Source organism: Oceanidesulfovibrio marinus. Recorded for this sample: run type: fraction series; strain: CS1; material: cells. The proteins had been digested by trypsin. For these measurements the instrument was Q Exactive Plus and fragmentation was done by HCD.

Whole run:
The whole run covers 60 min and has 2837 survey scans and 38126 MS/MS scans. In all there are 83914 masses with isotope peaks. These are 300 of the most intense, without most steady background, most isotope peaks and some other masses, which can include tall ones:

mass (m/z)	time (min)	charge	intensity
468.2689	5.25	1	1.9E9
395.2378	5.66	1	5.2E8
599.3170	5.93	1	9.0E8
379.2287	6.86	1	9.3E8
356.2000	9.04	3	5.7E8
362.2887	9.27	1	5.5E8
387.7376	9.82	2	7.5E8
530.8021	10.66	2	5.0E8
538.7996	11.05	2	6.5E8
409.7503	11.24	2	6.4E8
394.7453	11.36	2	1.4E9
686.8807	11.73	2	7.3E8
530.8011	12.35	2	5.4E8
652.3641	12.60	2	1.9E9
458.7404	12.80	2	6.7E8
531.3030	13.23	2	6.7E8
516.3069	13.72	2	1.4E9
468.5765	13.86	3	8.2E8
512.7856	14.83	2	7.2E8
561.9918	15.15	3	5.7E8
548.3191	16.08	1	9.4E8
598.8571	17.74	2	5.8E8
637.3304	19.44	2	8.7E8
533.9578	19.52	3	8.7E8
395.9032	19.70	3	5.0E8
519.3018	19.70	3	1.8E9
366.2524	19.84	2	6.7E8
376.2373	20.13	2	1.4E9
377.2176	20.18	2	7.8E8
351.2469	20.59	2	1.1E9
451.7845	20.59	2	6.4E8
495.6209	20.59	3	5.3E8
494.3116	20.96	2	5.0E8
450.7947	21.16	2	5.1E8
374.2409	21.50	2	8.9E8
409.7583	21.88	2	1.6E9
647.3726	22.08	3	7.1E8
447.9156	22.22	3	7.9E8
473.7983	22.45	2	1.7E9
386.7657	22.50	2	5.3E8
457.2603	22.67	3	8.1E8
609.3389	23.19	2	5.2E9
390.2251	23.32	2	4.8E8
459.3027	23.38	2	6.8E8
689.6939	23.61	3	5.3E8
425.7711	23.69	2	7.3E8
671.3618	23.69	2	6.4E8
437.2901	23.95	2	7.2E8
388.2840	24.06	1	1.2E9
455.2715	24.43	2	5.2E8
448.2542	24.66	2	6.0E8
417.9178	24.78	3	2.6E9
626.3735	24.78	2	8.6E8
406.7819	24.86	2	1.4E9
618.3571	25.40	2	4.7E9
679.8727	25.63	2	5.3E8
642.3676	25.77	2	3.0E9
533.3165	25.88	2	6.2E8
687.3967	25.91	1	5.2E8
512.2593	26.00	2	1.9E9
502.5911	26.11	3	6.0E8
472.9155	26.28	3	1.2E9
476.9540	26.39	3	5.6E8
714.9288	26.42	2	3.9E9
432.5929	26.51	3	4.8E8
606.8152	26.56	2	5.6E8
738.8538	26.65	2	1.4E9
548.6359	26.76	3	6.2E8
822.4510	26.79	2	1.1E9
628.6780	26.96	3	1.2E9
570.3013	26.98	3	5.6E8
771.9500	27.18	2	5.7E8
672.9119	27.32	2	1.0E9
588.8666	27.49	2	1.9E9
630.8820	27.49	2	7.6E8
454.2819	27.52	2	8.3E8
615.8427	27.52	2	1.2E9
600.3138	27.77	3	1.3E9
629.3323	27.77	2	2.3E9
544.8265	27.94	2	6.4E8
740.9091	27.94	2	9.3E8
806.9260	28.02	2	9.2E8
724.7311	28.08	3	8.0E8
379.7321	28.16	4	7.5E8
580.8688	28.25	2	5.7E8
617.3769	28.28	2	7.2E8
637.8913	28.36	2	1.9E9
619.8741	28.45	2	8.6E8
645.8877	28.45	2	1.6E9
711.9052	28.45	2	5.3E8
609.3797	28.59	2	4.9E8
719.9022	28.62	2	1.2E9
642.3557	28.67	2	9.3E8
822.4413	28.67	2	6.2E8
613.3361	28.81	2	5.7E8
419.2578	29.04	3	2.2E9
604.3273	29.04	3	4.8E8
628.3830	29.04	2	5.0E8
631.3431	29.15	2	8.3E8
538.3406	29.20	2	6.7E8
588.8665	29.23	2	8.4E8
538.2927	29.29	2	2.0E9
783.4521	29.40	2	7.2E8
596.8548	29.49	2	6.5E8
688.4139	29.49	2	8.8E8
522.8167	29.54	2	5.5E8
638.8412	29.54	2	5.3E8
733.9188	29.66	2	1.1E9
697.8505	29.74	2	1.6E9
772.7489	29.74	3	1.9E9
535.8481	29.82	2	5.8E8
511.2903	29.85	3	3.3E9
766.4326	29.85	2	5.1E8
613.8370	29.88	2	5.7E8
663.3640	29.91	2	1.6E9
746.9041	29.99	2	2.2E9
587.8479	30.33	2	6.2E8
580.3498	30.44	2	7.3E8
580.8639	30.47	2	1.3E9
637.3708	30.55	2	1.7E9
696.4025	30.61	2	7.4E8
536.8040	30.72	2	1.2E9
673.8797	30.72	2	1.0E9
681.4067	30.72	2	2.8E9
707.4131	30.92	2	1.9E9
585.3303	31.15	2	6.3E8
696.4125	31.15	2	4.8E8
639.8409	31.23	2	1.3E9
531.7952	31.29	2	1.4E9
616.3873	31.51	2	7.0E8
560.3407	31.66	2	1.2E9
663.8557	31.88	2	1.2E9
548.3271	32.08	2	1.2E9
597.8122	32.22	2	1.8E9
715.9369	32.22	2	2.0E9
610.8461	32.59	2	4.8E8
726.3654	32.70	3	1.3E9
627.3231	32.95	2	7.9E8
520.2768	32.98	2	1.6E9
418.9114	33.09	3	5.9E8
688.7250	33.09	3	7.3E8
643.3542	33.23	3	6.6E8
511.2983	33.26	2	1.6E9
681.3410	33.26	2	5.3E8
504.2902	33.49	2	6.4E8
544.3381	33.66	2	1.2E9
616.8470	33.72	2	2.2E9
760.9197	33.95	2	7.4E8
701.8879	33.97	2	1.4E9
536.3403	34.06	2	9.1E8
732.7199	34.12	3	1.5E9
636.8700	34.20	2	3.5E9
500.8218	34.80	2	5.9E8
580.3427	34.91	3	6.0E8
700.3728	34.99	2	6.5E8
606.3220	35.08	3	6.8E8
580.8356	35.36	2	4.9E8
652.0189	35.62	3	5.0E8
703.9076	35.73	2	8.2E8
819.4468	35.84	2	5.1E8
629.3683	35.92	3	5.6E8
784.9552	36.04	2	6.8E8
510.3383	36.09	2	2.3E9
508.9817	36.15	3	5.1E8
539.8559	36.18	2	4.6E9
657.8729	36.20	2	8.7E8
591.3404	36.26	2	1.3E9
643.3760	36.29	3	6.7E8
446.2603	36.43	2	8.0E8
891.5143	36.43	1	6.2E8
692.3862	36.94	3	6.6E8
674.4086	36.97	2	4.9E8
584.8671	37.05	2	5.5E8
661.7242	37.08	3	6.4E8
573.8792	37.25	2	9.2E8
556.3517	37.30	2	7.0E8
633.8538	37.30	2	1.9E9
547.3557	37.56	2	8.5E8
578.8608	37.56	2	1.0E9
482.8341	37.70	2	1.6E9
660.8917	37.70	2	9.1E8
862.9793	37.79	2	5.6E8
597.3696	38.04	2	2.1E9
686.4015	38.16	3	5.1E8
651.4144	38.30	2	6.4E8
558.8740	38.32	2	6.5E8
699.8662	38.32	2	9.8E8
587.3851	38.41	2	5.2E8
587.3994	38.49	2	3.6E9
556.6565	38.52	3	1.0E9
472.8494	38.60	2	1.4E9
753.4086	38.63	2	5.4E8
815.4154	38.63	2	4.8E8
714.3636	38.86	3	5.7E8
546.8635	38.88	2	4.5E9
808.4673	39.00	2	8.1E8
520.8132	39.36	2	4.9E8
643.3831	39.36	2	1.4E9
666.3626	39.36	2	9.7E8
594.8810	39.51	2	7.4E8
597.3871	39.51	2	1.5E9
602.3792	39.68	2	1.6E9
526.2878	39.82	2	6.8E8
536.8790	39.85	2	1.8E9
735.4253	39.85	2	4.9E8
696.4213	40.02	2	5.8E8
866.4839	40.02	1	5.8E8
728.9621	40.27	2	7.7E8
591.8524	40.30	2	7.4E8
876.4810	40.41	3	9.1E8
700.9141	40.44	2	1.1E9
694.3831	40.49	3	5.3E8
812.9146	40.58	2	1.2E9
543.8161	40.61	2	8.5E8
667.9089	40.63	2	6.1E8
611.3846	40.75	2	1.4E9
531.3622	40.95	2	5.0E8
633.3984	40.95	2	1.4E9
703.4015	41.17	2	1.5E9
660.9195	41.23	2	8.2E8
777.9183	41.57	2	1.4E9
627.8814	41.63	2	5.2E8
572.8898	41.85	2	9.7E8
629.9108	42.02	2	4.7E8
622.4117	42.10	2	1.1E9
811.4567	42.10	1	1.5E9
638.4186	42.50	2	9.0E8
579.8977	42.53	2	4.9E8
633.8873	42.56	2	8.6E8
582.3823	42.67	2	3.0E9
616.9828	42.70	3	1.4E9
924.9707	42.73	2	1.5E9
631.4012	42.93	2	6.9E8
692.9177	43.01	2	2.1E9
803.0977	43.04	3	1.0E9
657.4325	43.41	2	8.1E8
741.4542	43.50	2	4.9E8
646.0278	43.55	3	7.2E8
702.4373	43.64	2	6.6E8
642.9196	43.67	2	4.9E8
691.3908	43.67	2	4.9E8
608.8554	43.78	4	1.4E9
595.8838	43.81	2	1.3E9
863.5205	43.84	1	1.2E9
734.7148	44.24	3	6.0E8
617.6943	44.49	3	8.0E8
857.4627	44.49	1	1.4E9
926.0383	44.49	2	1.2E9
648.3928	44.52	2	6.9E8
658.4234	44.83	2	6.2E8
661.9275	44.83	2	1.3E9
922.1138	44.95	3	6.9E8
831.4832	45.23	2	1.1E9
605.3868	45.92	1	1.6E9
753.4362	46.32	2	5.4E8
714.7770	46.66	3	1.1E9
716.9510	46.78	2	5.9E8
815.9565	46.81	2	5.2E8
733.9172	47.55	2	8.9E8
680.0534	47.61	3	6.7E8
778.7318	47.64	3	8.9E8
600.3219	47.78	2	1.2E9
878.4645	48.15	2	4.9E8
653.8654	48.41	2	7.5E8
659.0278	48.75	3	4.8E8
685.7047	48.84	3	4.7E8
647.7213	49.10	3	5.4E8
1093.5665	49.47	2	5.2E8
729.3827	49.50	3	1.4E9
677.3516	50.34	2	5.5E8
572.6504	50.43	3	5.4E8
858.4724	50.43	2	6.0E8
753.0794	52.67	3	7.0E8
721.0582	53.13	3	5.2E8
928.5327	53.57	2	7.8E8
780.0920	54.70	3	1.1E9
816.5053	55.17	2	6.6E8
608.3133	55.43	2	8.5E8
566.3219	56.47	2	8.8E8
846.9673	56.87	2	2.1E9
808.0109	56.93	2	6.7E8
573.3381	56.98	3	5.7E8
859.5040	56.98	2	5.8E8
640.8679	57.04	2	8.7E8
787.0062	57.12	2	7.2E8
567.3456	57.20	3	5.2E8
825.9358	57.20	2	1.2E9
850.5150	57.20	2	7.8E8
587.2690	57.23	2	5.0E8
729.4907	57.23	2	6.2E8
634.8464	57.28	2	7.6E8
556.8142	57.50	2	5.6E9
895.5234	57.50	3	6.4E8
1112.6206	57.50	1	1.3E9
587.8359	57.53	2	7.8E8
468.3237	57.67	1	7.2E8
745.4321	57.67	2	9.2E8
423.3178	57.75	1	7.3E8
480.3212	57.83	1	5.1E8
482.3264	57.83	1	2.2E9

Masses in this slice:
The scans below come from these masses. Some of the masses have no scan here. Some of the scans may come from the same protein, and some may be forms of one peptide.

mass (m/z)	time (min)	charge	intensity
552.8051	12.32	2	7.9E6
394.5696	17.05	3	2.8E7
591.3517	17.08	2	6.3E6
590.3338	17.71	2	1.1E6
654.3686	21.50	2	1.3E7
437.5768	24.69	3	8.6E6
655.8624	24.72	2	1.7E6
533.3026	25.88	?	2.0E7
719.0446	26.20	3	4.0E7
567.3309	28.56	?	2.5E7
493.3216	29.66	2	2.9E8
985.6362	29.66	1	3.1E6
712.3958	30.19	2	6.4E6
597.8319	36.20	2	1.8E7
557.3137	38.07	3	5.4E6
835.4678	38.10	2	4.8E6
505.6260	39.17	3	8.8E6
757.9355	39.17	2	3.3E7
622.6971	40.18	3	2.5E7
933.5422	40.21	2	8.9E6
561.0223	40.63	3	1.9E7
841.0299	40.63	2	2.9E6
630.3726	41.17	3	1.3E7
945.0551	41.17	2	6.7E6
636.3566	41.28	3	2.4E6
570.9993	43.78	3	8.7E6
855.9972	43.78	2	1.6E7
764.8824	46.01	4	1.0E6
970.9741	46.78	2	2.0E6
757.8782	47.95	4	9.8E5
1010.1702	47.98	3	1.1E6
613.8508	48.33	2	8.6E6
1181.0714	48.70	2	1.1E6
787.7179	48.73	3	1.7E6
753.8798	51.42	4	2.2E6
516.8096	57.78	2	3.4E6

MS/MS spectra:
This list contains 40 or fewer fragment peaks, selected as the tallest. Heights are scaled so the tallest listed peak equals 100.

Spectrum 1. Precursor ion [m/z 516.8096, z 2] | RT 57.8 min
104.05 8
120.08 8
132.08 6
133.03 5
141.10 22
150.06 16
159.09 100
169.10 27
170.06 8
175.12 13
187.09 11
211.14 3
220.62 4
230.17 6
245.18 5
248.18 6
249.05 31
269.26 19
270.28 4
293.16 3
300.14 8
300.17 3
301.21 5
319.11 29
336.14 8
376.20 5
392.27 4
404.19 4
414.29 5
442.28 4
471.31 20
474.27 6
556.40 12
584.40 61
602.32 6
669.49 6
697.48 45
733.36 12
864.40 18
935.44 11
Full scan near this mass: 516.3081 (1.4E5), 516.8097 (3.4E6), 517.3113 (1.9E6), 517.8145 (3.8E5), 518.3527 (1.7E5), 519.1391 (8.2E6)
Annotated peaks: nothing assigned
What it could be: no peptide assigned

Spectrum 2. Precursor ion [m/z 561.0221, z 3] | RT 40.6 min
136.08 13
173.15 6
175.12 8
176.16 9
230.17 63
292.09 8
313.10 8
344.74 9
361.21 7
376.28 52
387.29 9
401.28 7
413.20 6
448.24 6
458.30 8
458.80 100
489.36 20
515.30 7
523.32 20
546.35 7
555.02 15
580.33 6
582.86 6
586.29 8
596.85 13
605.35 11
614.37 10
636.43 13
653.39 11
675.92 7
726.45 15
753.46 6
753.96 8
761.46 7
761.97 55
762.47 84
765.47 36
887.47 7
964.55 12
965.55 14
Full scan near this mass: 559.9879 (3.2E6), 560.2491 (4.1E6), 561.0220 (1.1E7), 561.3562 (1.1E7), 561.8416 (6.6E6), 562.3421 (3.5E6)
Annotated peaks: y1 +K(+229.16) = 376.28; y2 +L = 489.36; y3 +F = 636.43; y4 +E = 765.47; y7^2 +K(+229.16)LD = 675.92; b2^2 +(+229.16)-TK(+229.16) = 344.74; b3^2 +L = 401.28; b4^2 +D = 458.80; b5^2 +E = 523.32; b6^2 +F = 596.85; b7^2 +L = 653.39; precursor-18^3 = 555.02; cleaved tag = 230.17
What it could be: {"(+229.16)-TK(+229.16)LDEFLK(+229.16)": "99%"}

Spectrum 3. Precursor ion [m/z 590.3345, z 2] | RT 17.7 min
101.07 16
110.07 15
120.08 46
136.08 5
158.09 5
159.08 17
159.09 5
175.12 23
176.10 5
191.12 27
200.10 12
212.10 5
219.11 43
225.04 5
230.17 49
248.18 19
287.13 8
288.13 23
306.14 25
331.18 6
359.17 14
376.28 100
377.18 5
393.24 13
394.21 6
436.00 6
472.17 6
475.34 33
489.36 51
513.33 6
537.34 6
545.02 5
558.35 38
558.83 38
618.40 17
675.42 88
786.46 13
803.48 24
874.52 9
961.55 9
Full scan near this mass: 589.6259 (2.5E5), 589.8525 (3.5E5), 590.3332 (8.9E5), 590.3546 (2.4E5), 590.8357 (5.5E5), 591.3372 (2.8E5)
Annotated peaks: y1 +K(+229.16) = 376.28; y2 +I = 489.36; y3 +E = 618.40; y4 +G = 675.42; y5 +Q = 803.48; y6 +A = 874.52; y7 +S = 961.55; b2 +FA = 219.11; b3 +S = 306.14; b4 +A = 377.18; y5-18^2 = 393.24; b3-18 = 288.13; b4-18 = 359.17; a2 = 191.12; internal-AS = 159.08; internal-AQ = 200.10; internal-SAQ = 287.13; Imm-Q = 101.07; Imm-F = 120.08; cleaved tag = 230.17
What it could be: {"FASAQGEIK(+229.16)": "99%"}

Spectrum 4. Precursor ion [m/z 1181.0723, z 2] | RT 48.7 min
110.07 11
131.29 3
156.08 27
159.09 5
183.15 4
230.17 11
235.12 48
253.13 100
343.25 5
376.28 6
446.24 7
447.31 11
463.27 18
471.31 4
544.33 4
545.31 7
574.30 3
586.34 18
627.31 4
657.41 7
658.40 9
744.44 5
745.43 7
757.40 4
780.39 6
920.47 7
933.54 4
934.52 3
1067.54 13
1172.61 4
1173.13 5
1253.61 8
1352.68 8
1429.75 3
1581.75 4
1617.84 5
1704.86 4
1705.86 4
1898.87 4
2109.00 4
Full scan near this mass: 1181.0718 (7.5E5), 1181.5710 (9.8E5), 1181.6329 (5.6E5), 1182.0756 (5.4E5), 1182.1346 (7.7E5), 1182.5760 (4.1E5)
Annotated peaks: y1 +H = 156.08; y2 +P = 253.13; y4 +PL = 463.27; y7 +TSE = 780.39; b1 +(+229.16)-L = 343.25; b2 +Q = 471.31; b3 +D = 586.34; b5 +GN = 757.40; b6 +Y = 920.47; b7 +F = 1067.54; b8 +W = 1253.61; b9 +V = 1352.68; b11 +ND = 1581.75; b14 +TSE = 1898.87; b16 +PL = 2109.00; y2-18 = 235.12; y5-18 = 574.30; Imm-H = 110.07; Imm-W = 159.09; cleaved tag = 230.17
What it could be: {"(+229.16)-LQDGNYFWVNDTSEPLPH": "99%"}

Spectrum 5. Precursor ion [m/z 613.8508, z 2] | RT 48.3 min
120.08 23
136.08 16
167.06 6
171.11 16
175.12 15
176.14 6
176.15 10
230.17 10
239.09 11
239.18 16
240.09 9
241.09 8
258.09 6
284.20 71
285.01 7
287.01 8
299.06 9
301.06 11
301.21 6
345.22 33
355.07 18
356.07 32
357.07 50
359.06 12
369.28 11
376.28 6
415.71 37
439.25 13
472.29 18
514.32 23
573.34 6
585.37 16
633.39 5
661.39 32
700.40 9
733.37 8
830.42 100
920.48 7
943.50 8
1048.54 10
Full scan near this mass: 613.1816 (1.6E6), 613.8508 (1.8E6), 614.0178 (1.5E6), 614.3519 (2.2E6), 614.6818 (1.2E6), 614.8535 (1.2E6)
Annotated peaks: y1 +R = 175.12; y3 +GI = 345.22; y5 +LD = 573.34; y6 +C(+57.02) = 733.37; y7 +P = 830.42; y7^2 = 415.71; y8 +L = 943.50; b2 +LG = 171.11; b3 +L = 284.20; internal-PC(+57.02) = 258.09
What it could be: {"LGLLPC(+57.02)LDGIR": "99%"}

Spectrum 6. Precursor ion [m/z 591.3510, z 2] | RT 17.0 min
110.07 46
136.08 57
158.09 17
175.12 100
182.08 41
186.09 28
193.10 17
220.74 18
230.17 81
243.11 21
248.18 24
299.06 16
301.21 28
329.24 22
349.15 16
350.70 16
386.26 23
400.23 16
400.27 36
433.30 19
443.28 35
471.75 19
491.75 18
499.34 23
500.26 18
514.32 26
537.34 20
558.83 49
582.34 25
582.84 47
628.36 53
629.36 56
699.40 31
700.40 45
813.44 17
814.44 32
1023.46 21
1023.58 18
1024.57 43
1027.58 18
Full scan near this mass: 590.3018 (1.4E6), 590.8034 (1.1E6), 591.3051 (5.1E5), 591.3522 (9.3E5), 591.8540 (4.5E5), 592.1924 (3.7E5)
Annotated peaks: y1 +R = 175.12; b2 +(+229.16)-GV = 386.26; b3 +L = 499.34; y1-17 = 158.09; precursor-18^2 = 582.34; precursor-17^2 = 582.84; Imm-H = 110.07; cleaved tag = 230.17
What it could be: {"(+229.16)-GVLHSIGNR": "90%"}

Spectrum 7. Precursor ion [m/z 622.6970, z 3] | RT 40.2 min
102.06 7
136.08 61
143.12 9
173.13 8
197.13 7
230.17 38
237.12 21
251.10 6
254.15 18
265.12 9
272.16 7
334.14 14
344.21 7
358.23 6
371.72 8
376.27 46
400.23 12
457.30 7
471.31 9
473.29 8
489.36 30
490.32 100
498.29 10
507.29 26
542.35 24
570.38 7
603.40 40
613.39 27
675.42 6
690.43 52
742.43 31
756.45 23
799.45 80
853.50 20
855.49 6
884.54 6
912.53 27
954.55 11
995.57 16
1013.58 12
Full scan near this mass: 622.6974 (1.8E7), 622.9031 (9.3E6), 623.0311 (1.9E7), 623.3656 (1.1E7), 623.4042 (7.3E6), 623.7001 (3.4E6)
Annotated peaks: y1 +K(+229.16) = 376.27; y2 +N = 490.32; y3 +L = 603.40; y4 +S = 690.43; y5 +Y = 853.50; y6 +T = 954.55; b1 +(+229.16)-Q = 358.23; b2 +L = 471.31; b3 +A = 542.35; b4 +A = 613.39; b5 +E = 742.43; b6 +G = 799.45; b7 +I = 912.53; b8 +T = 1013.58; y2-17 = 473.29; b8-18 = 995.57; a7 = 884.54; internal-TY-28 = 237.12; internal-YS = 251.10; internal-GIT-18 = 254.15; internal-TY = 265.12; internal-GIT = 272.16; Imm-E = 102.06; Imm-Y = 136.08; cleaved tag = 230.17
What it could be: {"(+229.16)-QLAAEGITYSLNK(+229.16)": "99%"}

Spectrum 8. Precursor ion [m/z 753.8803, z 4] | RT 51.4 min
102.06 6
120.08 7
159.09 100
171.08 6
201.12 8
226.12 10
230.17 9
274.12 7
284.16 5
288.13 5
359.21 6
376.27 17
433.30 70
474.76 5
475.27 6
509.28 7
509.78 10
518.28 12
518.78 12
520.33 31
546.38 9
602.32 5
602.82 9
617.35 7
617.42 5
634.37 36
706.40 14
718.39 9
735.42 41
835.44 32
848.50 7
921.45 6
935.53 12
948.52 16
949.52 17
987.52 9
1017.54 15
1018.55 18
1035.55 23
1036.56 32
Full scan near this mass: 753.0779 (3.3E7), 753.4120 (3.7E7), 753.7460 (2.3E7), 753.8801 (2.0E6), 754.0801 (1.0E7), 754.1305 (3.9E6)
Annotated peaks: y1 +K(+229.16) = 376.27; y2 +G = 433.30; y3 +I = 546.38; y4 +A = 617.42; b7 = 921.45; Imm-E = 102.06; cleaved tag = 230.17
What it could be: {"(+229.16)-TMGSVSELSDATAQNMDEAVEAIGK(+229.16)": "60%", "something else": "40%"}
Probably mixed in: (+229.16)-EYLAEISWTSLTNSGK(+229.16) (3+, m/z 753.08): y3 = 520.33; y4 = 634.37; b4 = 706.40; y5 = 735.42; b5 = 835.44; y6 = 848.50; y7 = 935.53; b6 = 948.52; b7 = 1035.55

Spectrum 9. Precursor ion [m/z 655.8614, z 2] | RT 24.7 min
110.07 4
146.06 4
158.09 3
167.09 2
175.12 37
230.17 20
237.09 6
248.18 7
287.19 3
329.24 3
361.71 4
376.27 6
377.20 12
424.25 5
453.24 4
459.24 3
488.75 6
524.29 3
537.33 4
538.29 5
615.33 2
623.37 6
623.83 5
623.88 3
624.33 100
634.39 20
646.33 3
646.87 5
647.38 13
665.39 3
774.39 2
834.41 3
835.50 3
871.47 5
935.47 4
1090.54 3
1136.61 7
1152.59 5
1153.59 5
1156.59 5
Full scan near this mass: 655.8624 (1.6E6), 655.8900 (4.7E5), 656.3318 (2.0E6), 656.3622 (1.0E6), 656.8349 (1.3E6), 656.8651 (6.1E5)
Annotated peaks: y1 +R = 175.12; y5 = 646.33; y6 +Q = 774.39; b1 +(+229.16)-G = 287.19; b2 +H = 424.25; b3 +I = 537.33; b4 +Q = 665.39; b5^2 +G = 361.71; b6 +I = 835.50; b8 +WD = 1136.61; y1-17 = 158.09; b4-18 = 647.38; Imm-H = 110.07; cleaved tag = 230.17
What it could be: {"(+229.16)-GHIQGIWDR": "99%"}

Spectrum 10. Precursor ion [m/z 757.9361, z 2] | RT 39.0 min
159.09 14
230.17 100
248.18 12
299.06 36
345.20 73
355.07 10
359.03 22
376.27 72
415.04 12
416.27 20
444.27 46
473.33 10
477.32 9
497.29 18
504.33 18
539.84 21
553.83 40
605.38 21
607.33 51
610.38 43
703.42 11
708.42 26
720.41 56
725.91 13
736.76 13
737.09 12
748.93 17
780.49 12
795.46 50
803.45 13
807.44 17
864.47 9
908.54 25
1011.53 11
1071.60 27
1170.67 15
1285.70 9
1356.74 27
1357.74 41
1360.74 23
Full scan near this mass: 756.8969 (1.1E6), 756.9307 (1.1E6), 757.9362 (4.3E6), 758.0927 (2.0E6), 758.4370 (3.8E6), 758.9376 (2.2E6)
Annotated peaks: y1 +K(+229.16) = 376.27; y2 +Q = 504.33; y4 +GF = 708.42; y5 +S = 795.46; y6 +L = 908.54; y7 +Y = 1071.60; y8 +V = 1170.67; b1 +(+229.16)-D = 345.20; b2 +V = 444.27; b3 +Y = 607.33; b4 +L = 720.41; b5 +S = 807.44; b6 +G = 864.47; b7 +F = 1011.53; a2 = 416.27; precursor-18^2 = 748.93; cleaved tag = 230.17
What it could be: {"(+229.16)-DVYLSGFQK(+229.16)": "99%"}

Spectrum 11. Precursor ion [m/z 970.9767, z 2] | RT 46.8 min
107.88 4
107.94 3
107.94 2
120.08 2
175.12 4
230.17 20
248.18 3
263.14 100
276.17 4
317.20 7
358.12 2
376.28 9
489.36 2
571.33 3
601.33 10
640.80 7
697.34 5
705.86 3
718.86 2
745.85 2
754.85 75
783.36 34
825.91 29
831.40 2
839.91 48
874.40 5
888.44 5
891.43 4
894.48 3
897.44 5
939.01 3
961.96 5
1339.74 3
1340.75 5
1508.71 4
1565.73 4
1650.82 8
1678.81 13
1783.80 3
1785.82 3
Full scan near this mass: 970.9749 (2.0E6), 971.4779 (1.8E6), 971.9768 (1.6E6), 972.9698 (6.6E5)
Annotated peaks: y2 +PF = 263.14; b1 +(+229.16)-S = 317.20; b6 = 891.43; b9^2 +PYE = 640.80; b10^2 +L = 697.34; b11 +D = 1508.71; b11^2 = 754.85; b12 +G = 1565.73; b12^2 = 783.36; b13 +L = 1678.81; b13^2 = 839.91; b14^2 +P = 888.44; b6-17 = 874.40; b11-18^2 = 745.85; b13-17^2 = 831.40; a13 = 1650.82; precursor-18^2 = 961.96; Imm-F = 120.08; cleaved tag = 230.17
What it could be: {"(+229.16)-SSC(+57.02)GNRPYELDGLPF": "99%"}

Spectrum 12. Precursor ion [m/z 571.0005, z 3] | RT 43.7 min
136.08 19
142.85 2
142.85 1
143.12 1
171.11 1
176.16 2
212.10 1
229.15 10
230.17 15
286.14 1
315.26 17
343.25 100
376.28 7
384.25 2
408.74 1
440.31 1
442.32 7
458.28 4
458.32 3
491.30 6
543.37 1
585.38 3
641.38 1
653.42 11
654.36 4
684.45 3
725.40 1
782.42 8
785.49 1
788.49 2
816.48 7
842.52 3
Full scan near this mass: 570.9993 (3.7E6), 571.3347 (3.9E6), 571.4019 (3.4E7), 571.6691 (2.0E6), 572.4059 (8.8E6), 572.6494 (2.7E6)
Annotated peaks: y1 +K(+229.16) = 376.28; y2 +D = 491.30; y3 +Y = 654.36; y4 +A = 725.40; y5 +G = 782.42; b1 +(+229.16)-I = 343.25; b2 +V = 442.32; b4 +PN = 653.42; b5 +Y = 816.48; a1 = 315.26; a5 = 788.49; internal-IG-28 = 143.12; internal-IG = 171.11; internal-PN = 212.10; Imm-Y = 136.08; cleaved tag = 230.17
What it could be: {"(+229.16)-IVPNYIGAYDK(+229.16)": "99%"}

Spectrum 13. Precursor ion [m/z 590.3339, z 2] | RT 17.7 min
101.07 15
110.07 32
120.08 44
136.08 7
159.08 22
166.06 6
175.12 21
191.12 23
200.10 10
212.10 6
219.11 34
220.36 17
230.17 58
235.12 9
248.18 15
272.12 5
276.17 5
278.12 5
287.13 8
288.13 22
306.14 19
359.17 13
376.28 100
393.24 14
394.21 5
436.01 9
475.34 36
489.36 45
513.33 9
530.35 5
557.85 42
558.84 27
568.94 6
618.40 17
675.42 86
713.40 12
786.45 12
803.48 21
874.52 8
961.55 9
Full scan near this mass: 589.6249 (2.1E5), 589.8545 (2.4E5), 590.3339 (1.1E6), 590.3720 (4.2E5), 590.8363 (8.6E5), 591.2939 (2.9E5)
Same precursor as scan 3 and at about the same time. Shared peaks include that scan's b3, y1, y2, y3, y4, y5, y6 and y7.
Annotated peaks: y1 +K(+229.16) = 376.28; y2 +I = 489.36; y3 +E = 618.40; y4 +G = 675.42; y5 +Q = 803.48; y6 +A = 874.52; y7 +S = 961.55; b2 +FA = 219.11; b3 +S = 306.14; y5-17 = 786.45; y5-18^2 = 393.24; b3-18 = 288.13; b4-18 = 359.17; a2 = 191.12; internal-AS = 159.08; internal-AQ = 200.10; internal-SAQ = 287.13; Imm-Q = 101.07; Imm-F = 120.08; cleaved tag = 230.17
What it could be: {"FASAQGEIK(+229.16)": "99%"}

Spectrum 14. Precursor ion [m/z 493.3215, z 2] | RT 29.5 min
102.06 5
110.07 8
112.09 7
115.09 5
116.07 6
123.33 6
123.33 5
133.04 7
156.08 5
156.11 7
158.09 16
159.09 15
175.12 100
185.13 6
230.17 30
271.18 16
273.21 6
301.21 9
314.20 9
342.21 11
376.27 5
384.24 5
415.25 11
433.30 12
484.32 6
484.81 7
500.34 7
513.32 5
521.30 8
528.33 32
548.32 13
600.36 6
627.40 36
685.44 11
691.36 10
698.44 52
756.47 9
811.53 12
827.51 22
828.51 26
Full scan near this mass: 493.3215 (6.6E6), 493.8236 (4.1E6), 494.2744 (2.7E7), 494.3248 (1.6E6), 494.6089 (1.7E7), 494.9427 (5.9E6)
Annotated peaks: y1 +R = 175.12; y6 = 685.44; b1 +(+229.16)-A = 301.21; b2 +N = 415.25; b3 +L = 528.33; b4 +V = 627.40; b5 +A = 698.44; b6 +L = 811.53; y1-17 = 158.09; y2-17 = 271.18; y3-17 = 342.21; a1 = 273.21; a3 = 500.34; precursor-18^2 = 484.32; precursor-17^2 = 484.81; internal-AL = 185.13; Imm-R-17 = 112.09; cleaved tag = 230.17
What it could be: {"(+229.16)-ANLVALR": "99%"}

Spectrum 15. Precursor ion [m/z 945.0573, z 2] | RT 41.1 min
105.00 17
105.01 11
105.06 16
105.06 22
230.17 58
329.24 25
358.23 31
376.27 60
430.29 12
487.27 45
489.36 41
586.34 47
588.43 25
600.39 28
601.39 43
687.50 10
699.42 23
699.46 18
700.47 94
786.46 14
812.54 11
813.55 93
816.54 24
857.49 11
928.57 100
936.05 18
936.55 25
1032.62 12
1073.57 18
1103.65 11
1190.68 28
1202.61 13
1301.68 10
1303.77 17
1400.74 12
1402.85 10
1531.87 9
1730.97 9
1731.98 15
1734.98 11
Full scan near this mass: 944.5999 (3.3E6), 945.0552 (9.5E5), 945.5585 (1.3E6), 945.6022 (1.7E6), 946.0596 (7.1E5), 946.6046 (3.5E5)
Annotated peaks: y1 +K(+229.16) = 376.27; y2 +L = 489.36; y3 +V = 588.43; y4 +V = 687.50; y5 +E = 816.54; y7 +TD = 1032.62; y8 +A = 1103.65; y9 +S = 1190.68; y10 +I = 1303.77; y11 +V = 1402.85; y12 +E = 1531.87; b1 +(+229.16)-Q = 358.23; b2 +E = 487.27; b3 +V = 586.34; b4 +I = 699.42; b5 +S = 786.46; b6 +A = 857.49; b8 +TD = 1073.57; b9 +E = 1202.61; b10 +V = 1301.68; b11 +V = 1400.74; precursor-18^2 = 936.05; cleaved tag = 230.17; precursor-18^2 13C = 936.55
What it could be: {"(+229.16)-QEVISATDEVVLK(+229.16)": "99%"}

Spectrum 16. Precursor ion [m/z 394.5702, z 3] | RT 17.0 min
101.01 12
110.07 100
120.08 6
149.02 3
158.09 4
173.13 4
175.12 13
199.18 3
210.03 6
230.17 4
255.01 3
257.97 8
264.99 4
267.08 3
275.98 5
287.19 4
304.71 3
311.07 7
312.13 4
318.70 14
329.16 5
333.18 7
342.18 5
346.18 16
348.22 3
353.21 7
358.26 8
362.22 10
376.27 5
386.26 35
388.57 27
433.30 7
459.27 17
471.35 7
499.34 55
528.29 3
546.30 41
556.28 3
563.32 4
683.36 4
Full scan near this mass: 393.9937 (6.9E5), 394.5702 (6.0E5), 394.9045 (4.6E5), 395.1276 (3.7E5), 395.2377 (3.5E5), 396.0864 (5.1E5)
The same neutral mass as scan 6, at another charge and at about the same time. Recurring here: scan 6's b2, b3 and y1.
Annotated peaks: y1 +R = 175.12; y3 +GN = 346.18; y4 +I = 459.27; y5 +S = 546.30; y6 +H = 683.36; y6^2 = 342.18; b1 +(+229.16)-G = 287.19; b2 +V = 386.26; b3 +L = 499.34; b4^2 +H = 318.70; b5^2 +S = 362.22; y1-17 = 158.09; y3-17 = 329.16; y5-18 = 528.29; y6-18^2 = 333.18; b5-18^2 = 353.21; a2 = 358.26; a3 = 471.35; precursor-18^3 = 388.57; Imm-H = 110.07; cleaved tag = 230.17
What it could be: {"(+229.16)-GVLHSIGNR": "99%"}

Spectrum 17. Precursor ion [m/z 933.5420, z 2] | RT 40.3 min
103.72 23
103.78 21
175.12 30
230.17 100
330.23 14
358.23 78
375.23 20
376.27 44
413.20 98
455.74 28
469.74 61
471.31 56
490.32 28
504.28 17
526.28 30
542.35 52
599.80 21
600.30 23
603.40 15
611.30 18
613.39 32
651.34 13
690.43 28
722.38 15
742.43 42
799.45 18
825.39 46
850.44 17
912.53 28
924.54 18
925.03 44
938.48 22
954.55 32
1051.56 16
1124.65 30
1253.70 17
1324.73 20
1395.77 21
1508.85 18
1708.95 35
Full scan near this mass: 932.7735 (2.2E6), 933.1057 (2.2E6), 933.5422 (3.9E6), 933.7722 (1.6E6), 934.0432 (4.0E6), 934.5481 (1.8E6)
The same neutral mass as scan 7, at another charge and at about the same time. The peaks in common include scan 7's b5, b6, b7, y1, y2, y3, y4 and y6.
Annotated peaks: y1 +K(+229.16) = 376.27; y2 +N = 490.32; y3 +L = 603.40; y4 +S = 690.43; y6 +TY = 954.55; y8 +GI = 1124.65; y9 +E = 1253.70; y10 +A = 1324.73; y11 +A = 1395.77; y12 +L = 1508.85; b1 +(+229.16)-Q = 358.23; b2 +L = 471.31; b3 +A = 542.35; b4 +A = 613.39; b5 +E = 742.43; b6 +G = 799.45; b7 +I = 912.53; a1 = 330.23; precursor-18^2 = 924.54; precursor-17^2 = 925.03; cleaved tag = 230.17
What it could be: {"(+229.16)-QLAAEGITYSLNK(+229.16)": "99%"}
Probably mixed in: (+229.16)-EHDVDILM(+15.99)VGGGM(+15.99)GNC(+57.02)GAAFETVR (3+, m/z 932.77): y1 = 175.12; y3 = 375.23; y4 = 504.28; b3 = 611.30; y5 = 651.34; y6 = 722.38; b5 = 825.39; y8 = 850.44; b6 = 938.48; b7 = 1051.56

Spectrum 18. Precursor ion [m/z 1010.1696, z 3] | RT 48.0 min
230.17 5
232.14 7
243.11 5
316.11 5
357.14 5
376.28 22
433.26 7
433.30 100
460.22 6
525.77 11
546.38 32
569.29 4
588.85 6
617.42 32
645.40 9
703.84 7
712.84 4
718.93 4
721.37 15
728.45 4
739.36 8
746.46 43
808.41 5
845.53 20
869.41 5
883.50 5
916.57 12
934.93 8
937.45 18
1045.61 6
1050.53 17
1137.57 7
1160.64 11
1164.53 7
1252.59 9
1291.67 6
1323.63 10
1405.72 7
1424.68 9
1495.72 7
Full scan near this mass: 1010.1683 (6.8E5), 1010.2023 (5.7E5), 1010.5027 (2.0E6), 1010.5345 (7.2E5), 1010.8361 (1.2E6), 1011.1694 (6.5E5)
Annotated peaks: y1 +K(+229.16) = 376.28; y2 +G = 433.30; y3 +I = 546.38; y4 +A = 617.42; y5 +E = 746.46; y6 +V = 845.53; y7 +A = 916.57; y8 +E = 1045.61; y9 +D = 1160.64; y10 +M = 1291.67; y11 +N = 1405.72; b5 = 721.37; b6 +S = 808.41; b7 +E = 937.45; b8 +L = 1050.53; b9 +S = 1137.57; b10 +D = 1252.59; b11 +A = 1323.63; b12 +T = 1424.68; b13 +A = 1495.72; y5-18 = 728.45; internal-QN = 243.11; internal-DEA = 316.11; cleaved tag = 230.17
What it could be: {"(+229.16)-TM(+15.99)GSVSELSDATAQNMDEAVEAIGK(+229.16)": "99%"}

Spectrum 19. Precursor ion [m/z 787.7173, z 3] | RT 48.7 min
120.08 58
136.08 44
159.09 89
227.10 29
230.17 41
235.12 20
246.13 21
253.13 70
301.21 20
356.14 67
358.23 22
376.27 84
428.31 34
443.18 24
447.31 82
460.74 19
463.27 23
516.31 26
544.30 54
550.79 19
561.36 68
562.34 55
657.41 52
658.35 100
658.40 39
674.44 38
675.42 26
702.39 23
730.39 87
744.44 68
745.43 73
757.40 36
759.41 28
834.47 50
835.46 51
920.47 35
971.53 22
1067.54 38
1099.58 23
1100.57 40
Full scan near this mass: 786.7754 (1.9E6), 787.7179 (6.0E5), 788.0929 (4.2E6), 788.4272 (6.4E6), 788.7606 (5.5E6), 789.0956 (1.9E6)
The same neutral mass as scan 4, at another charge and at about the same time. Recurring here: scan 4's b5, b6, b7, y2 and y4.
Annotated peaks: y2 +PH = 253.13; y4 +PL = 463.27; b5 = 757.40; b6 +Y = 920.47; b7 +F = 1067.54; y2-18 = 235.12; Imm-F = 120.08; Imm-Y = 136.08; Imm-W = 159.09; cleaved tag = 230.17
What it could be: {"(+229.16)-LQDGNYFWVNDTSEPLPH": "90%"}

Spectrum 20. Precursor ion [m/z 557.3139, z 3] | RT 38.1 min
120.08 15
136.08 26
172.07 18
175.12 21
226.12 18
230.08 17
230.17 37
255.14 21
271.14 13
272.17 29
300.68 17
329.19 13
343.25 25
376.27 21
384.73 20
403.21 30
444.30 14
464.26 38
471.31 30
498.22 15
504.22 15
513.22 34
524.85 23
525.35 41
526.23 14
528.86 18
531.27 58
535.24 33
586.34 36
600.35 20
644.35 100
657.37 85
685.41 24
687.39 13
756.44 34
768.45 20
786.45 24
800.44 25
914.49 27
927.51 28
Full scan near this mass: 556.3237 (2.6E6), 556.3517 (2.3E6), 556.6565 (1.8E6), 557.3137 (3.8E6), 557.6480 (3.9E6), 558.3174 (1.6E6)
Annotated peaks: y1 +R = 175.12; y2 +P = 272.17; y3 +M = 403.21; y4 +Q = 531.27; y5 +I = 644.35; y7 +GV = 800.44; y8 +N = 914.49; b1 +(+229.16)-I = 343.25; b2 +Q = 471.31; b3 +E = 600.35; b4 +G = 657.37; b5 +V = 756.44; b7 +NG = 927.51; y2-17 = 255.14; internal-NG = 172.07; internal-GVN = 271.14; cleaved tag = 230.17
What it could be: {"(+229.16)-IQEGVNGVIQMPR": "99%"}

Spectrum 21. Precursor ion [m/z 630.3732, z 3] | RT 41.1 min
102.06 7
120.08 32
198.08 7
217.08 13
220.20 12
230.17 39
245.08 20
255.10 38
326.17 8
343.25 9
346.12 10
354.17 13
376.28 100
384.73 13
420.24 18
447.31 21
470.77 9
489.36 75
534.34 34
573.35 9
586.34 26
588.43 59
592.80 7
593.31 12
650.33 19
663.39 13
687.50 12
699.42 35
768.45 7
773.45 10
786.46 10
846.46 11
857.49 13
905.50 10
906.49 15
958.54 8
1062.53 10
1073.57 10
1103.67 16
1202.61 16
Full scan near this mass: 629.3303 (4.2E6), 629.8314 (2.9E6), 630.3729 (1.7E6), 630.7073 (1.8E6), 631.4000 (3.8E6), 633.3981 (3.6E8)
The same neutral mass as scan 15, in a different charge state and at about the same time. Recurring here: that scan's b5, b6, b8, b9, y1, y2, y3 and y4.
Annotated peaks: y1 +K(+229.16) = 376.28; y2 +L = 489.36; y3 +V = 588.43; y4 +V = 687.50; b3 +(+229.16)-QEV = 586.34; b4 +I = 699.42; b5 +S = 786.46; b6 +A = 857.49; b7 +T = 958.54; b8 +D = 1073.57; b9 +E = 1202.61; b5-18 = 768.45; internal-TD = 217.08; internal-DE = 245.08; internal-TDE = 346.12; Imm-E = 102.06; cleaved tag = 230.17
What it could be: {"(+229.16)-QEVISATDEVVLK(+229.16)": "99%"}

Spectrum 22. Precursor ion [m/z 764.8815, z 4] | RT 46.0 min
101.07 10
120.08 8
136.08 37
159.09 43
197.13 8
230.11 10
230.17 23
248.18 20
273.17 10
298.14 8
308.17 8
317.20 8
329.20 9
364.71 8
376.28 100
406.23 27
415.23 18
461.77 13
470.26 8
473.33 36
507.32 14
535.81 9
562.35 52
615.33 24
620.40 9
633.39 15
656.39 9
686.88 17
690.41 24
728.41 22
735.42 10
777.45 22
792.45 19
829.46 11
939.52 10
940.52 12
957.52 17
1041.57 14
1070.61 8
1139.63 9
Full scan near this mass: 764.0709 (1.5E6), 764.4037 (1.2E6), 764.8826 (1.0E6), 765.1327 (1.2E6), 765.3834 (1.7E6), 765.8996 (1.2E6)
Annotated peaks: y1 +K(+229.16) = 376.28; y2 +W = 562.35; y3 +A = 633.39; y3^2 = 317.20; y4 +G = 690.41; y5 +S = 777.45; b3 +(+229.16)-EQQ = 615.33; b4 +L = 728.41; b5 +T = 829.46; b6 +Q = 957.52; b7 +L = 1070.61; y2-17^2 = 273.17; b6-18 = 939.52; b8-18 = 1139.63; internal-TQ = 230.11; Imm-Q = 101.07; Imm-Y = 136.08; Imm-W = 159.09; cleaved tag = 230.17
What it could be: {"(+229.16)-EQQLTQLSYWEEENGSQSGAWK(+229.16)": "90%"}

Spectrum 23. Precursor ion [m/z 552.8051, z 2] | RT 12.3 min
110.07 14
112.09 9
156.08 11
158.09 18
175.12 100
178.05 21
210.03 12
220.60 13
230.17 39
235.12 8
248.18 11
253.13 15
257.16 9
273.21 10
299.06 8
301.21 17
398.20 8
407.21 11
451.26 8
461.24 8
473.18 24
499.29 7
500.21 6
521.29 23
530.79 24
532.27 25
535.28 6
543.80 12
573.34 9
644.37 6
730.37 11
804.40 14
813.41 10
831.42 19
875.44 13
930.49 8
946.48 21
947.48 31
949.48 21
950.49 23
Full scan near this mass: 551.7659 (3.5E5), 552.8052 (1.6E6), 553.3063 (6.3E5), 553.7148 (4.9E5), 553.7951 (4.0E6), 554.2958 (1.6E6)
Annotated peaks: y1 +R = 175.12; y5 = 573.34; y6 +A = 644.37; y7 +C(+57.02) = 804.40; b1 +(+229.16)-A = 301.21; b2 +C(+57.02) = 461.24; b3 +A = 532.27; b5 +PT = 730.37; b6 +T = 831.42; b7 +V = 930.49; y1-17 = 158.09; y2-17 = 257.16; b6-18 = 813.41; a1 = 273.21; precursor-18^2 = 543.80; Imm-R-17 = 112.09; cleaved tag = 230.17
What it could be: {"(+229.16)-AC(+57.02)APTTVR": "99%"}

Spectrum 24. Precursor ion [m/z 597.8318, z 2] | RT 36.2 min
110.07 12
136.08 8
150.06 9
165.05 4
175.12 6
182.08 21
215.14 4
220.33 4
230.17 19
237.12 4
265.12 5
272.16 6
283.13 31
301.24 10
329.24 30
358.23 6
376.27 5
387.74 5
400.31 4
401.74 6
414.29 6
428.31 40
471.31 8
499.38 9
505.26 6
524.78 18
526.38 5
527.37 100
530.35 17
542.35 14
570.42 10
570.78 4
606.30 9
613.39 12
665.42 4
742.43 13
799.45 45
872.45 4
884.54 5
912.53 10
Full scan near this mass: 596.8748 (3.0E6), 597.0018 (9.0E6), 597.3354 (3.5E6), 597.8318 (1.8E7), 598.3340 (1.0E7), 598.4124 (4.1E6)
Compared with scan 7, this peptide measures about 671.42 Da lighter. The peaks in common include that scan's b1, b2, b3, b4, b5, b6 and b7. Moved by the same mass: that scan's y5 to 182.08 (y1 here), y6 to 283.13 (y2 here).
Annotated peaks: y1 +Y = 182.08; y2 +T = 283.13; b1 +(+229.16)-Q = 358.23; b2 +L = 471.31; b3 +A = 542.35; b4 +A = 613.39; b5 +E = 742.43; b6 +G = 799.45; b7 +I = 912.53; y2-18 = 265.12; a7 = 884.54; internal-GIT = 272.16; Imm-Y = 136.08; cleaved tag = 230.17
What it could be: {"(+229.16)-QLAAEGITY": "99%"}

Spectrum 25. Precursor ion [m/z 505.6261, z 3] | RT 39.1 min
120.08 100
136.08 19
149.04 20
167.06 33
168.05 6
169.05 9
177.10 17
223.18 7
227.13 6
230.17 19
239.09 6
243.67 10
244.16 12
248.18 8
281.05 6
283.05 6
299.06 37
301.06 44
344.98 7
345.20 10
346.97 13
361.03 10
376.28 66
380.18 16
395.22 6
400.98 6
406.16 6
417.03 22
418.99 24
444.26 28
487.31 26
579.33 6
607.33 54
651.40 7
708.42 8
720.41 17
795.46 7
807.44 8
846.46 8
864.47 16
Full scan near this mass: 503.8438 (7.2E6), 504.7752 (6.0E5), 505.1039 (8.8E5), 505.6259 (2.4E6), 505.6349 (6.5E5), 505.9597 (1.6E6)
The same neutral mass as scan 10, at another charge and at about the same time. Recurring here: that scan's b2, b3, b4, b5, b6, y1, y4 and y5.
Annotated peaks: y1 +K(+229.16) = 376.28; y3 +FQ = 651.40; y4 +G = 708.42; y5 +S = 795.46; b1 +(+229.16)-D = 345.20; b2 +V = 444.26; b3 +Y = 607.33; b4 +L = 720.41; b5 +S = 807.44; b6 +G = 864.47; y2-17 = 487.31; y2-17^2 = 244.16; b6-18 = 846.46; a3 = 579.33; Imm-F = 120.08; Imm-Y = 136.08; cleaved tag = 230.17
What it could be: {"(+229.16)-DVYLSGFQK(+229.16)": "99%"}

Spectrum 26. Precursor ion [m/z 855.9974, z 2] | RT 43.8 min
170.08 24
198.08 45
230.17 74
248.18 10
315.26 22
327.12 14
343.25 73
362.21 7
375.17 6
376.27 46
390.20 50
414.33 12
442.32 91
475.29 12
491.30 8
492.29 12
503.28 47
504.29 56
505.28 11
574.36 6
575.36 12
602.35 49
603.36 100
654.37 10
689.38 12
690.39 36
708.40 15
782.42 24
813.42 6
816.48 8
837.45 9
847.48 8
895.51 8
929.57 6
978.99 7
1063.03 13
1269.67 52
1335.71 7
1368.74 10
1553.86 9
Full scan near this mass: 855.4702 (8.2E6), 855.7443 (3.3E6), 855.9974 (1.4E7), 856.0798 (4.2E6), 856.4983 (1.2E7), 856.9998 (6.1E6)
Same neutral mass as scan 12, in a different charge state and at about the same time. Shared peaks include scan 12's b1, b2, b5, y1, y2, y3 and y5.
Annotated peaks: y1 +K(+229.16) = 376.27; y2 +D = 491.30; y3 +Y = 654.37; y5 +GA = 782.42; y6 +I = 895.51; y9 +PNY = 1269.67; y10 +V = 1368.74; b1 +(+229.16)-I = 343.25; b2 +V = 442.32; b5 +PNY = 816.48; b6 +I = 929.57; b10 = 1335.71; a1 = 315.26; a2 = 414.33; precursor-17^2 = 847.48; internal-PNY = 375.17; cleaved tag = 230.17
What it could be: {"(+229.16)-IVPNYIGAYDK(+229.16)": "99%"}

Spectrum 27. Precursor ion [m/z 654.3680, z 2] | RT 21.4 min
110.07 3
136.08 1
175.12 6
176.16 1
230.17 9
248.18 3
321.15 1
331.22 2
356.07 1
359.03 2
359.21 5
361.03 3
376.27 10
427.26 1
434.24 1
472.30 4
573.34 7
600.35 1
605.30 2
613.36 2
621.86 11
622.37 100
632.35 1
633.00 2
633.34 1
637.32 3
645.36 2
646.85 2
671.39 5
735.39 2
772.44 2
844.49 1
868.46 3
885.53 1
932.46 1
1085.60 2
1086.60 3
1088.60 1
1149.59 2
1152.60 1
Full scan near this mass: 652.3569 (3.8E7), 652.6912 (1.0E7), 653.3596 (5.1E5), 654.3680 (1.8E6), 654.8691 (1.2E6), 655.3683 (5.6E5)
Annotated peaks: y1 +K(+229.16) = 376.27; y4 +PM(+15.99)D = 735.39; b1 +(+229.16)-E = 359.21; b2 +L = 472.30; b3 +T = 573.34; b6 +PM(+15.99)D = 932.46; y4-64 = 671.39; y5-64 = 772.44; y6-64 = 885.53; b6-64 = 868.46; a1 = 331.22; precursor-64^2 = 622.37; precursor-18^2 = 645.36; cleaved tag = 230.17
What it could be: {"(+229.16)-ELTPM(+15.99)DK(+229.16)": "98%"}

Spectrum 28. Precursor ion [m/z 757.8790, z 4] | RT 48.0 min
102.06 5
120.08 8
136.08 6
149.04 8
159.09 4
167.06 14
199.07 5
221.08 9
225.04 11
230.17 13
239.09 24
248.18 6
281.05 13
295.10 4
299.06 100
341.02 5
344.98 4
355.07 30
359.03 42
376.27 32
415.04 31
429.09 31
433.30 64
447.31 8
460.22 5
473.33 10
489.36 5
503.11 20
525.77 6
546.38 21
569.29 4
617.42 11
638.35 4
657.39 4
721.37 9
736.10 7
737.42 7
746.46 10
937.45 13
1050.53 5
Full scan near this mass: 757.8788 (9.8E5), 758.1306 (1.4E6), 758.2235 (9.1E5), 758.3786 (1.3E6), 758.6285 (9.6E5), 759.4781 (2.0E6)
Same neutral mass as scan 18, in a different charge state and at about the same time. Shared peaks include scan 18's b5, b7, b8, y1, y2, y3, y4 and y5.
Annotated peaks: y1 +K(+229.16) = 376.27; y2 +G = 433.30; y3 +I = 546.38; y4 +A = 617.42; y5 +E = 746.46; b5 = 721.37; b7 +SE = 937.45; b8 +L = 1050.53; Imm-E = 102.06; cleaved tag = 230.17
What it could be: {"(+229.16)-TM(+15.99)GSVSELSDATAQNMDEAVEAIGK(+229.16)": "90%"}

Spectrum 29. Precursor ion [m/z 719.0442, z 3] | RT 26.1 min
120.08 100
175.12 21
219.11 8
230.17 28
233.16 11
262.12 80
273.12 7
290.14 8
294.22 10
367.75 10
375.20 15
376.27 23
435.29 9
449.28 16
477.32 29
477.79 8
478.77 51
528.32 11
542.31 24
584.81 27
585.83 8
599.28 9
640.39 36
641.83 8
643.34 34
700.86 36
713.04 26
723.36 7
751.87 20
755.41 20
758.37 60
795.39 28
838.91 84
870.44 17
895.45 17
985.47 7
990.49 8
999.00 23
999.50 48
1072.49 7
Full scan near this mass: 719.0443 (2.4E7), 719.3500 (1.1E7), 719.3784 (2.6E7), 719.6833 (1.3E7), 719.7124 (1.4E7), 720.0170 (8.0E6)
Annotated peaks: y1 +K(+229.16) = 376.27; y2 +T = 477.32; y3 +Y = 640.39; y4 +D = 755.41; y5 +D = 870.44; y6 +D = 985.47; y7 +S = 1072.49; b1^2 +(+229.16)-K(+229.16) = 294.22; b2^2 +F = 367.75; b3^2 +Y = 449.28; b4^2 +G = 477.79; b5^2 +E = 542.31; b6^2 +S = 585.83; b7^2 +D = 643.34; b8^2 +D = 700.86; b9^2 +D = 758.37; precursor-18^3 = 713.04; Imm-F = 120.08; cleaved tag = 230.17
What it could be: {"(+229.16)-K(+229.16)FYGESDDDYTK(+229.16)": "99%"}

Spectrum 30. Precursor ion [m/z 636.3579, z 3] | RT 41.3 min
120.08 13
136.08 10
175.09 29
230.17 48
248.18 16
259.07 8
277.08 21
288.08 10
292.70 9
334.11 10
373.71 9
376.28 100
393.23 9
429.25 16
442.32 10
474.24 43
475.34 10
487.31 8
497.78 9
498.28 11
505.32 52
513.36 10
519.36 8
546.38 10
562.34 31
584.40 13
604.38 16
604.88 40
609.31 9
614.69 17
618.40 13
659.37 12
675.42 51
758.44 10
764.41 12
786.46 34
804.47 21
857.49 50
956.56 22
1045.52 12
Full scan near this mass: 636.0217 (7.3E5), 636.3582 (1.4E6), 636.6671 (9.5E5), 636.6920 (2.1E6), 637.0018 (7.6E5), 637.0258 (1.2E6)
Annotated peaks: y1 +K(+229.16) = 376.28; y2 +E = 505.32; y3 +L = 618.40; y4 +G = 675.42; y5 +E = 804.47; b2 +(+229.16)-LV = 442.32; b3 +A = 513.36; b4 +A = 584.40; b6 +SD = 786.46; b7 +A = 857.49; b8 +V = 956.56; y2-18 = 487.31; internal-M(+15.99)E-18 = 259.07; internal-M(+15.99)E = 277.08; internal-M(+15.99)EG = 334.11; cleaved tag = 230.17
What it could be: {"(+229.16)-LVAASDAVM(+15.99)EGLEK(+229.16)": "99%"}

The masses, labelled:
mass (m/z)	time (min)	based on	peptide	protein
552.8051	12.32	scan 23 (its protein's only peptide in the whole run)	(+229.16)-AC(+57.02)APTTVR	prmC (rests on one peptide)
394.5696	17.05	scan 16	(+229.16)-GVLHSIGNR	HAMP domain-containing protein (A0ABX6NKK7)
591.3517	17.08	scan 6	(+229.16)-GVLHSIGNR	HAMP domain-containing protein (A0ABX6NKK7)
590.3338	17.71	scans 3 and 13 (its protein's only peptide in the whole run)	FASAQGEIK(+229.16)	Helix-turn-helix domain-containing protein (A0ABX6NGM3) (rests on one peptide)
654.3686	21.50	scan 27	(+229.16)-ELTPM(+15.99)DK(+229.16)	Acetyl-coenzyme A carboxylase carboxyl transferase subunits beta/alpha (A0A6P1ZHS4)
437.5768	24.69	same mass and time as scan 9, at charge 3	(+229.16)-GHIQGIWDR	Acetyl-coenzyme A carboxylase carboxyl transferase subunits beta/alpha (A0A6P1ZHS4)
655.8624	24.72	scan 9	(+229.16)-GHIQGIWDR	Acetyl-coenzyme A carboxylase carboxyl transferase subunits beta/alpha (A0A6P1ZHS4)
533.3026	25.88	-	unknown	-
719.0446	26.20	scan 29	(+229.16)-K(+229.16)FYGESDDDYTK(+229.16)	Methyltransferase domain-containing protein (A0ABX6NGP2)
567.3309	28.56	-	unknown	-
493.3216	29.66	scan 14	(+229.16)-ANLVALR	Phosphoribosylformylglycinamidine synthase subunit PurQ (A0ABX6NBR0)
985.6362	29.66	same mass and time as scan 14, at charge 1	(+229.16)-ANLVALR	Phosphoribosylformylglycinamidine synthase subunit PurQ (A0ABX6NBR0)
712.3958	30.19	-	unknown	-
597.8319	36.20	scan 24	(+229.16)-QLAAEGITY	YnbE family lipoprotein (A0ABX6NDG0)
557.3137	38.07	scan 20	(+229.16)-IQEGVNGVIQMPR	Acetyl-coenzyme A carboxylase carboxyl transferase subunits beta/alpha (A0A6P1ZHS4)
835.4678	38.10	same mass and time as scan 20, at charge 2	(+229.16)-IQEGVNGVIQMPR	Acetyl-coenzyme A carboxylase carboxyl transferase subunits beta/alpha (A0A6P1ZHS4)
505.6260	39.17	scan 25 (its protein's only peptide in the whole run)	(+229.16)-DVYLSGFQK(+229.16)	4Fe-4S dicluster domain-containing protein (A0A6P1ZMU3) (rests on one peptide)
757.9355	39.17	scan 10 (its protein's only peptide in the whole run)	(+229.16)-DVYLSGFQK(+229.16)	4Fe-4S dicluster domain-containing protein (A0A6P1ZMU3) (rests on one peptide)
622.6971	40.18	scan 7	(+229.16)-QLAAEGITYSLNK(+229.16)	YnbE family lipoprotein (A0ABX6NDG0)
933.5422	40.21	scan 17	(+229.16)-QLAAEGITYSLNK(+229.16)	YnbE family lipoprotein (A0ABX6NDG0)
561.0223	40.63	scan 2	(+229.16)-TK(+229.16)LDEFLK(+229.16)	Acetyl-coenzyme A carboxylase carboxyl transferase subunits beta/alpha (A0A6P1ZHS4)
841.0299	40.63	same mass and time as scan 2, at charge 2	(+229.16)-TK(+229.16)LDEFLK(+229.16)	Acetyl-coenzyme A carboxylase carboxyl transferase subunits beta/alpha (A0A6P1ZHS4)
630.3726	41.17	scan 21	(+229.16)-QEVISATDEVVLK(+229.16)	Acetyl-coenzyme A carboxylase carboxyl transferase subunits beta/alpha (A0A6P1ZHS4)
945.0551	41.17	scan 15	(+229.16)-QEVISATDEVVLK(+229.16)	Acetyl-coenzyme A carboxylase carboxyl transferase subunits beta/alpha (A0A6P1ZHS4)
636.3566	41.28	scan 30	(+229.16)-LVAASDAVM(+15.99)EGLEK(+229.16)	Phosphoribosylformylglycinamidine synthase subunit PurQ (A0ABX6NBR0)
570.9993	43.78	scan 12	(+229.16)-IVPNYIGAYDK(+229.16)	Methyltransferase domain-containing protein (A0ABX6NGP2)
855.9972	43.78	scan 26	(+229.16)-IVPNYIGAYDK(+229.16)	Methyltransferase domain-containing protein (A0ABX6NGP2)
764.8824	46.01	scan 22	(+229.16)-EQQLTQLSYWEEENGSQSGAWK(+229.16)	Acetyl-coenzyme A carboxylase carboxyl transferase subunits beta/alpha (A0A6P1ZHS4)
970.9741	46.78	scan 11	(+229.16)-SSC(+57.02)GNRPYELDGLPF	Methyltransferase domain-containing protein (A0ABX6NGP2)
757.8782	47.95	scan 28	(+229.16)-TM(+15.99)GSVSELSDATAQNMDEAVEAIGK(+229.16)	HAMP domain-containing protein (A0ABX6NKK7)
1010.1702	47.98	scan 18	(+229.16)-TM(+15.99)GSVSELSDATAQNMDEAVEAIGK(+229.16)	HAMP domain-containing protein (A0ABX6NKK7)
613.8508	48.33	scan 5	LGLLPC(+57.02)LDGIR	Phosphoribosylformylglycinamidine synthase subunit PurQ (A0ABX6NBR0)
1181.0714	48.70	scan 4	(+229.16)-LQDGNYFWVNDTSEPLPH	HAMP domain-containing protein (A0ABX6NKK7)
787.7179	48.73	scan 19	(+229.16)-LQDGNYFWVNDTSEPLPH	HAMP domain-containing protein (A0ABX6NKK7)
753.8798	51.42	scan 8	(+229.16)-TMGSVSELSDATAQNMDEAVEAIGK(+229.16) (uncertain)	HAMP domain-containing protein (A0ABX6NKK7), if the peptide is right
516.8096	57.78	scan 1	unknown	-

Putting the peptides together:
- Scans 2, 9, 15, 20, 21, 22 and 27: 6 peptides of Acetyl-coenzyme A carboxylase carboxyl transferase subunits beta/alpha (DQK91_13290, A0A6P1ZHS4). These scans cover residues 34-41, 72-78, 312-324, 459-480, 637-649 and 725-733 of its 755 residues.
- Scans 4, 6, 16, 18, 19 and 28: 3 peptides of HAMP domain-containing protein (E8L03_18310, A0ABX6NKK7). These scans cover residues 7-15, 233-250 and 725-749 of its 767 residues. Scan 8 may belong here too.
- Scans 5, 14 and 30: 3 peptides of Phosphoribosylformylglycinamidine synthase subunit PurQ (E8L03_03400, A0ABX6NBR0). These scans cover residues 112-122 and 172-192 of its 273 residues.
- Scans 7, 17 and 24: 2 peptides of YnbE family lipoprotein (E8L03_02085, A0ABX6NDG0). These scans cover residues 208-220 of its 223 residues.
- Scans 11, 12, 26 and 29: 3 peptides of Methyltransferase domain-containing protein (E8L03_13070, A0ABX6NGP2). These scans cover residues 42-53, 122-132 and 234-248 of its 258 residues.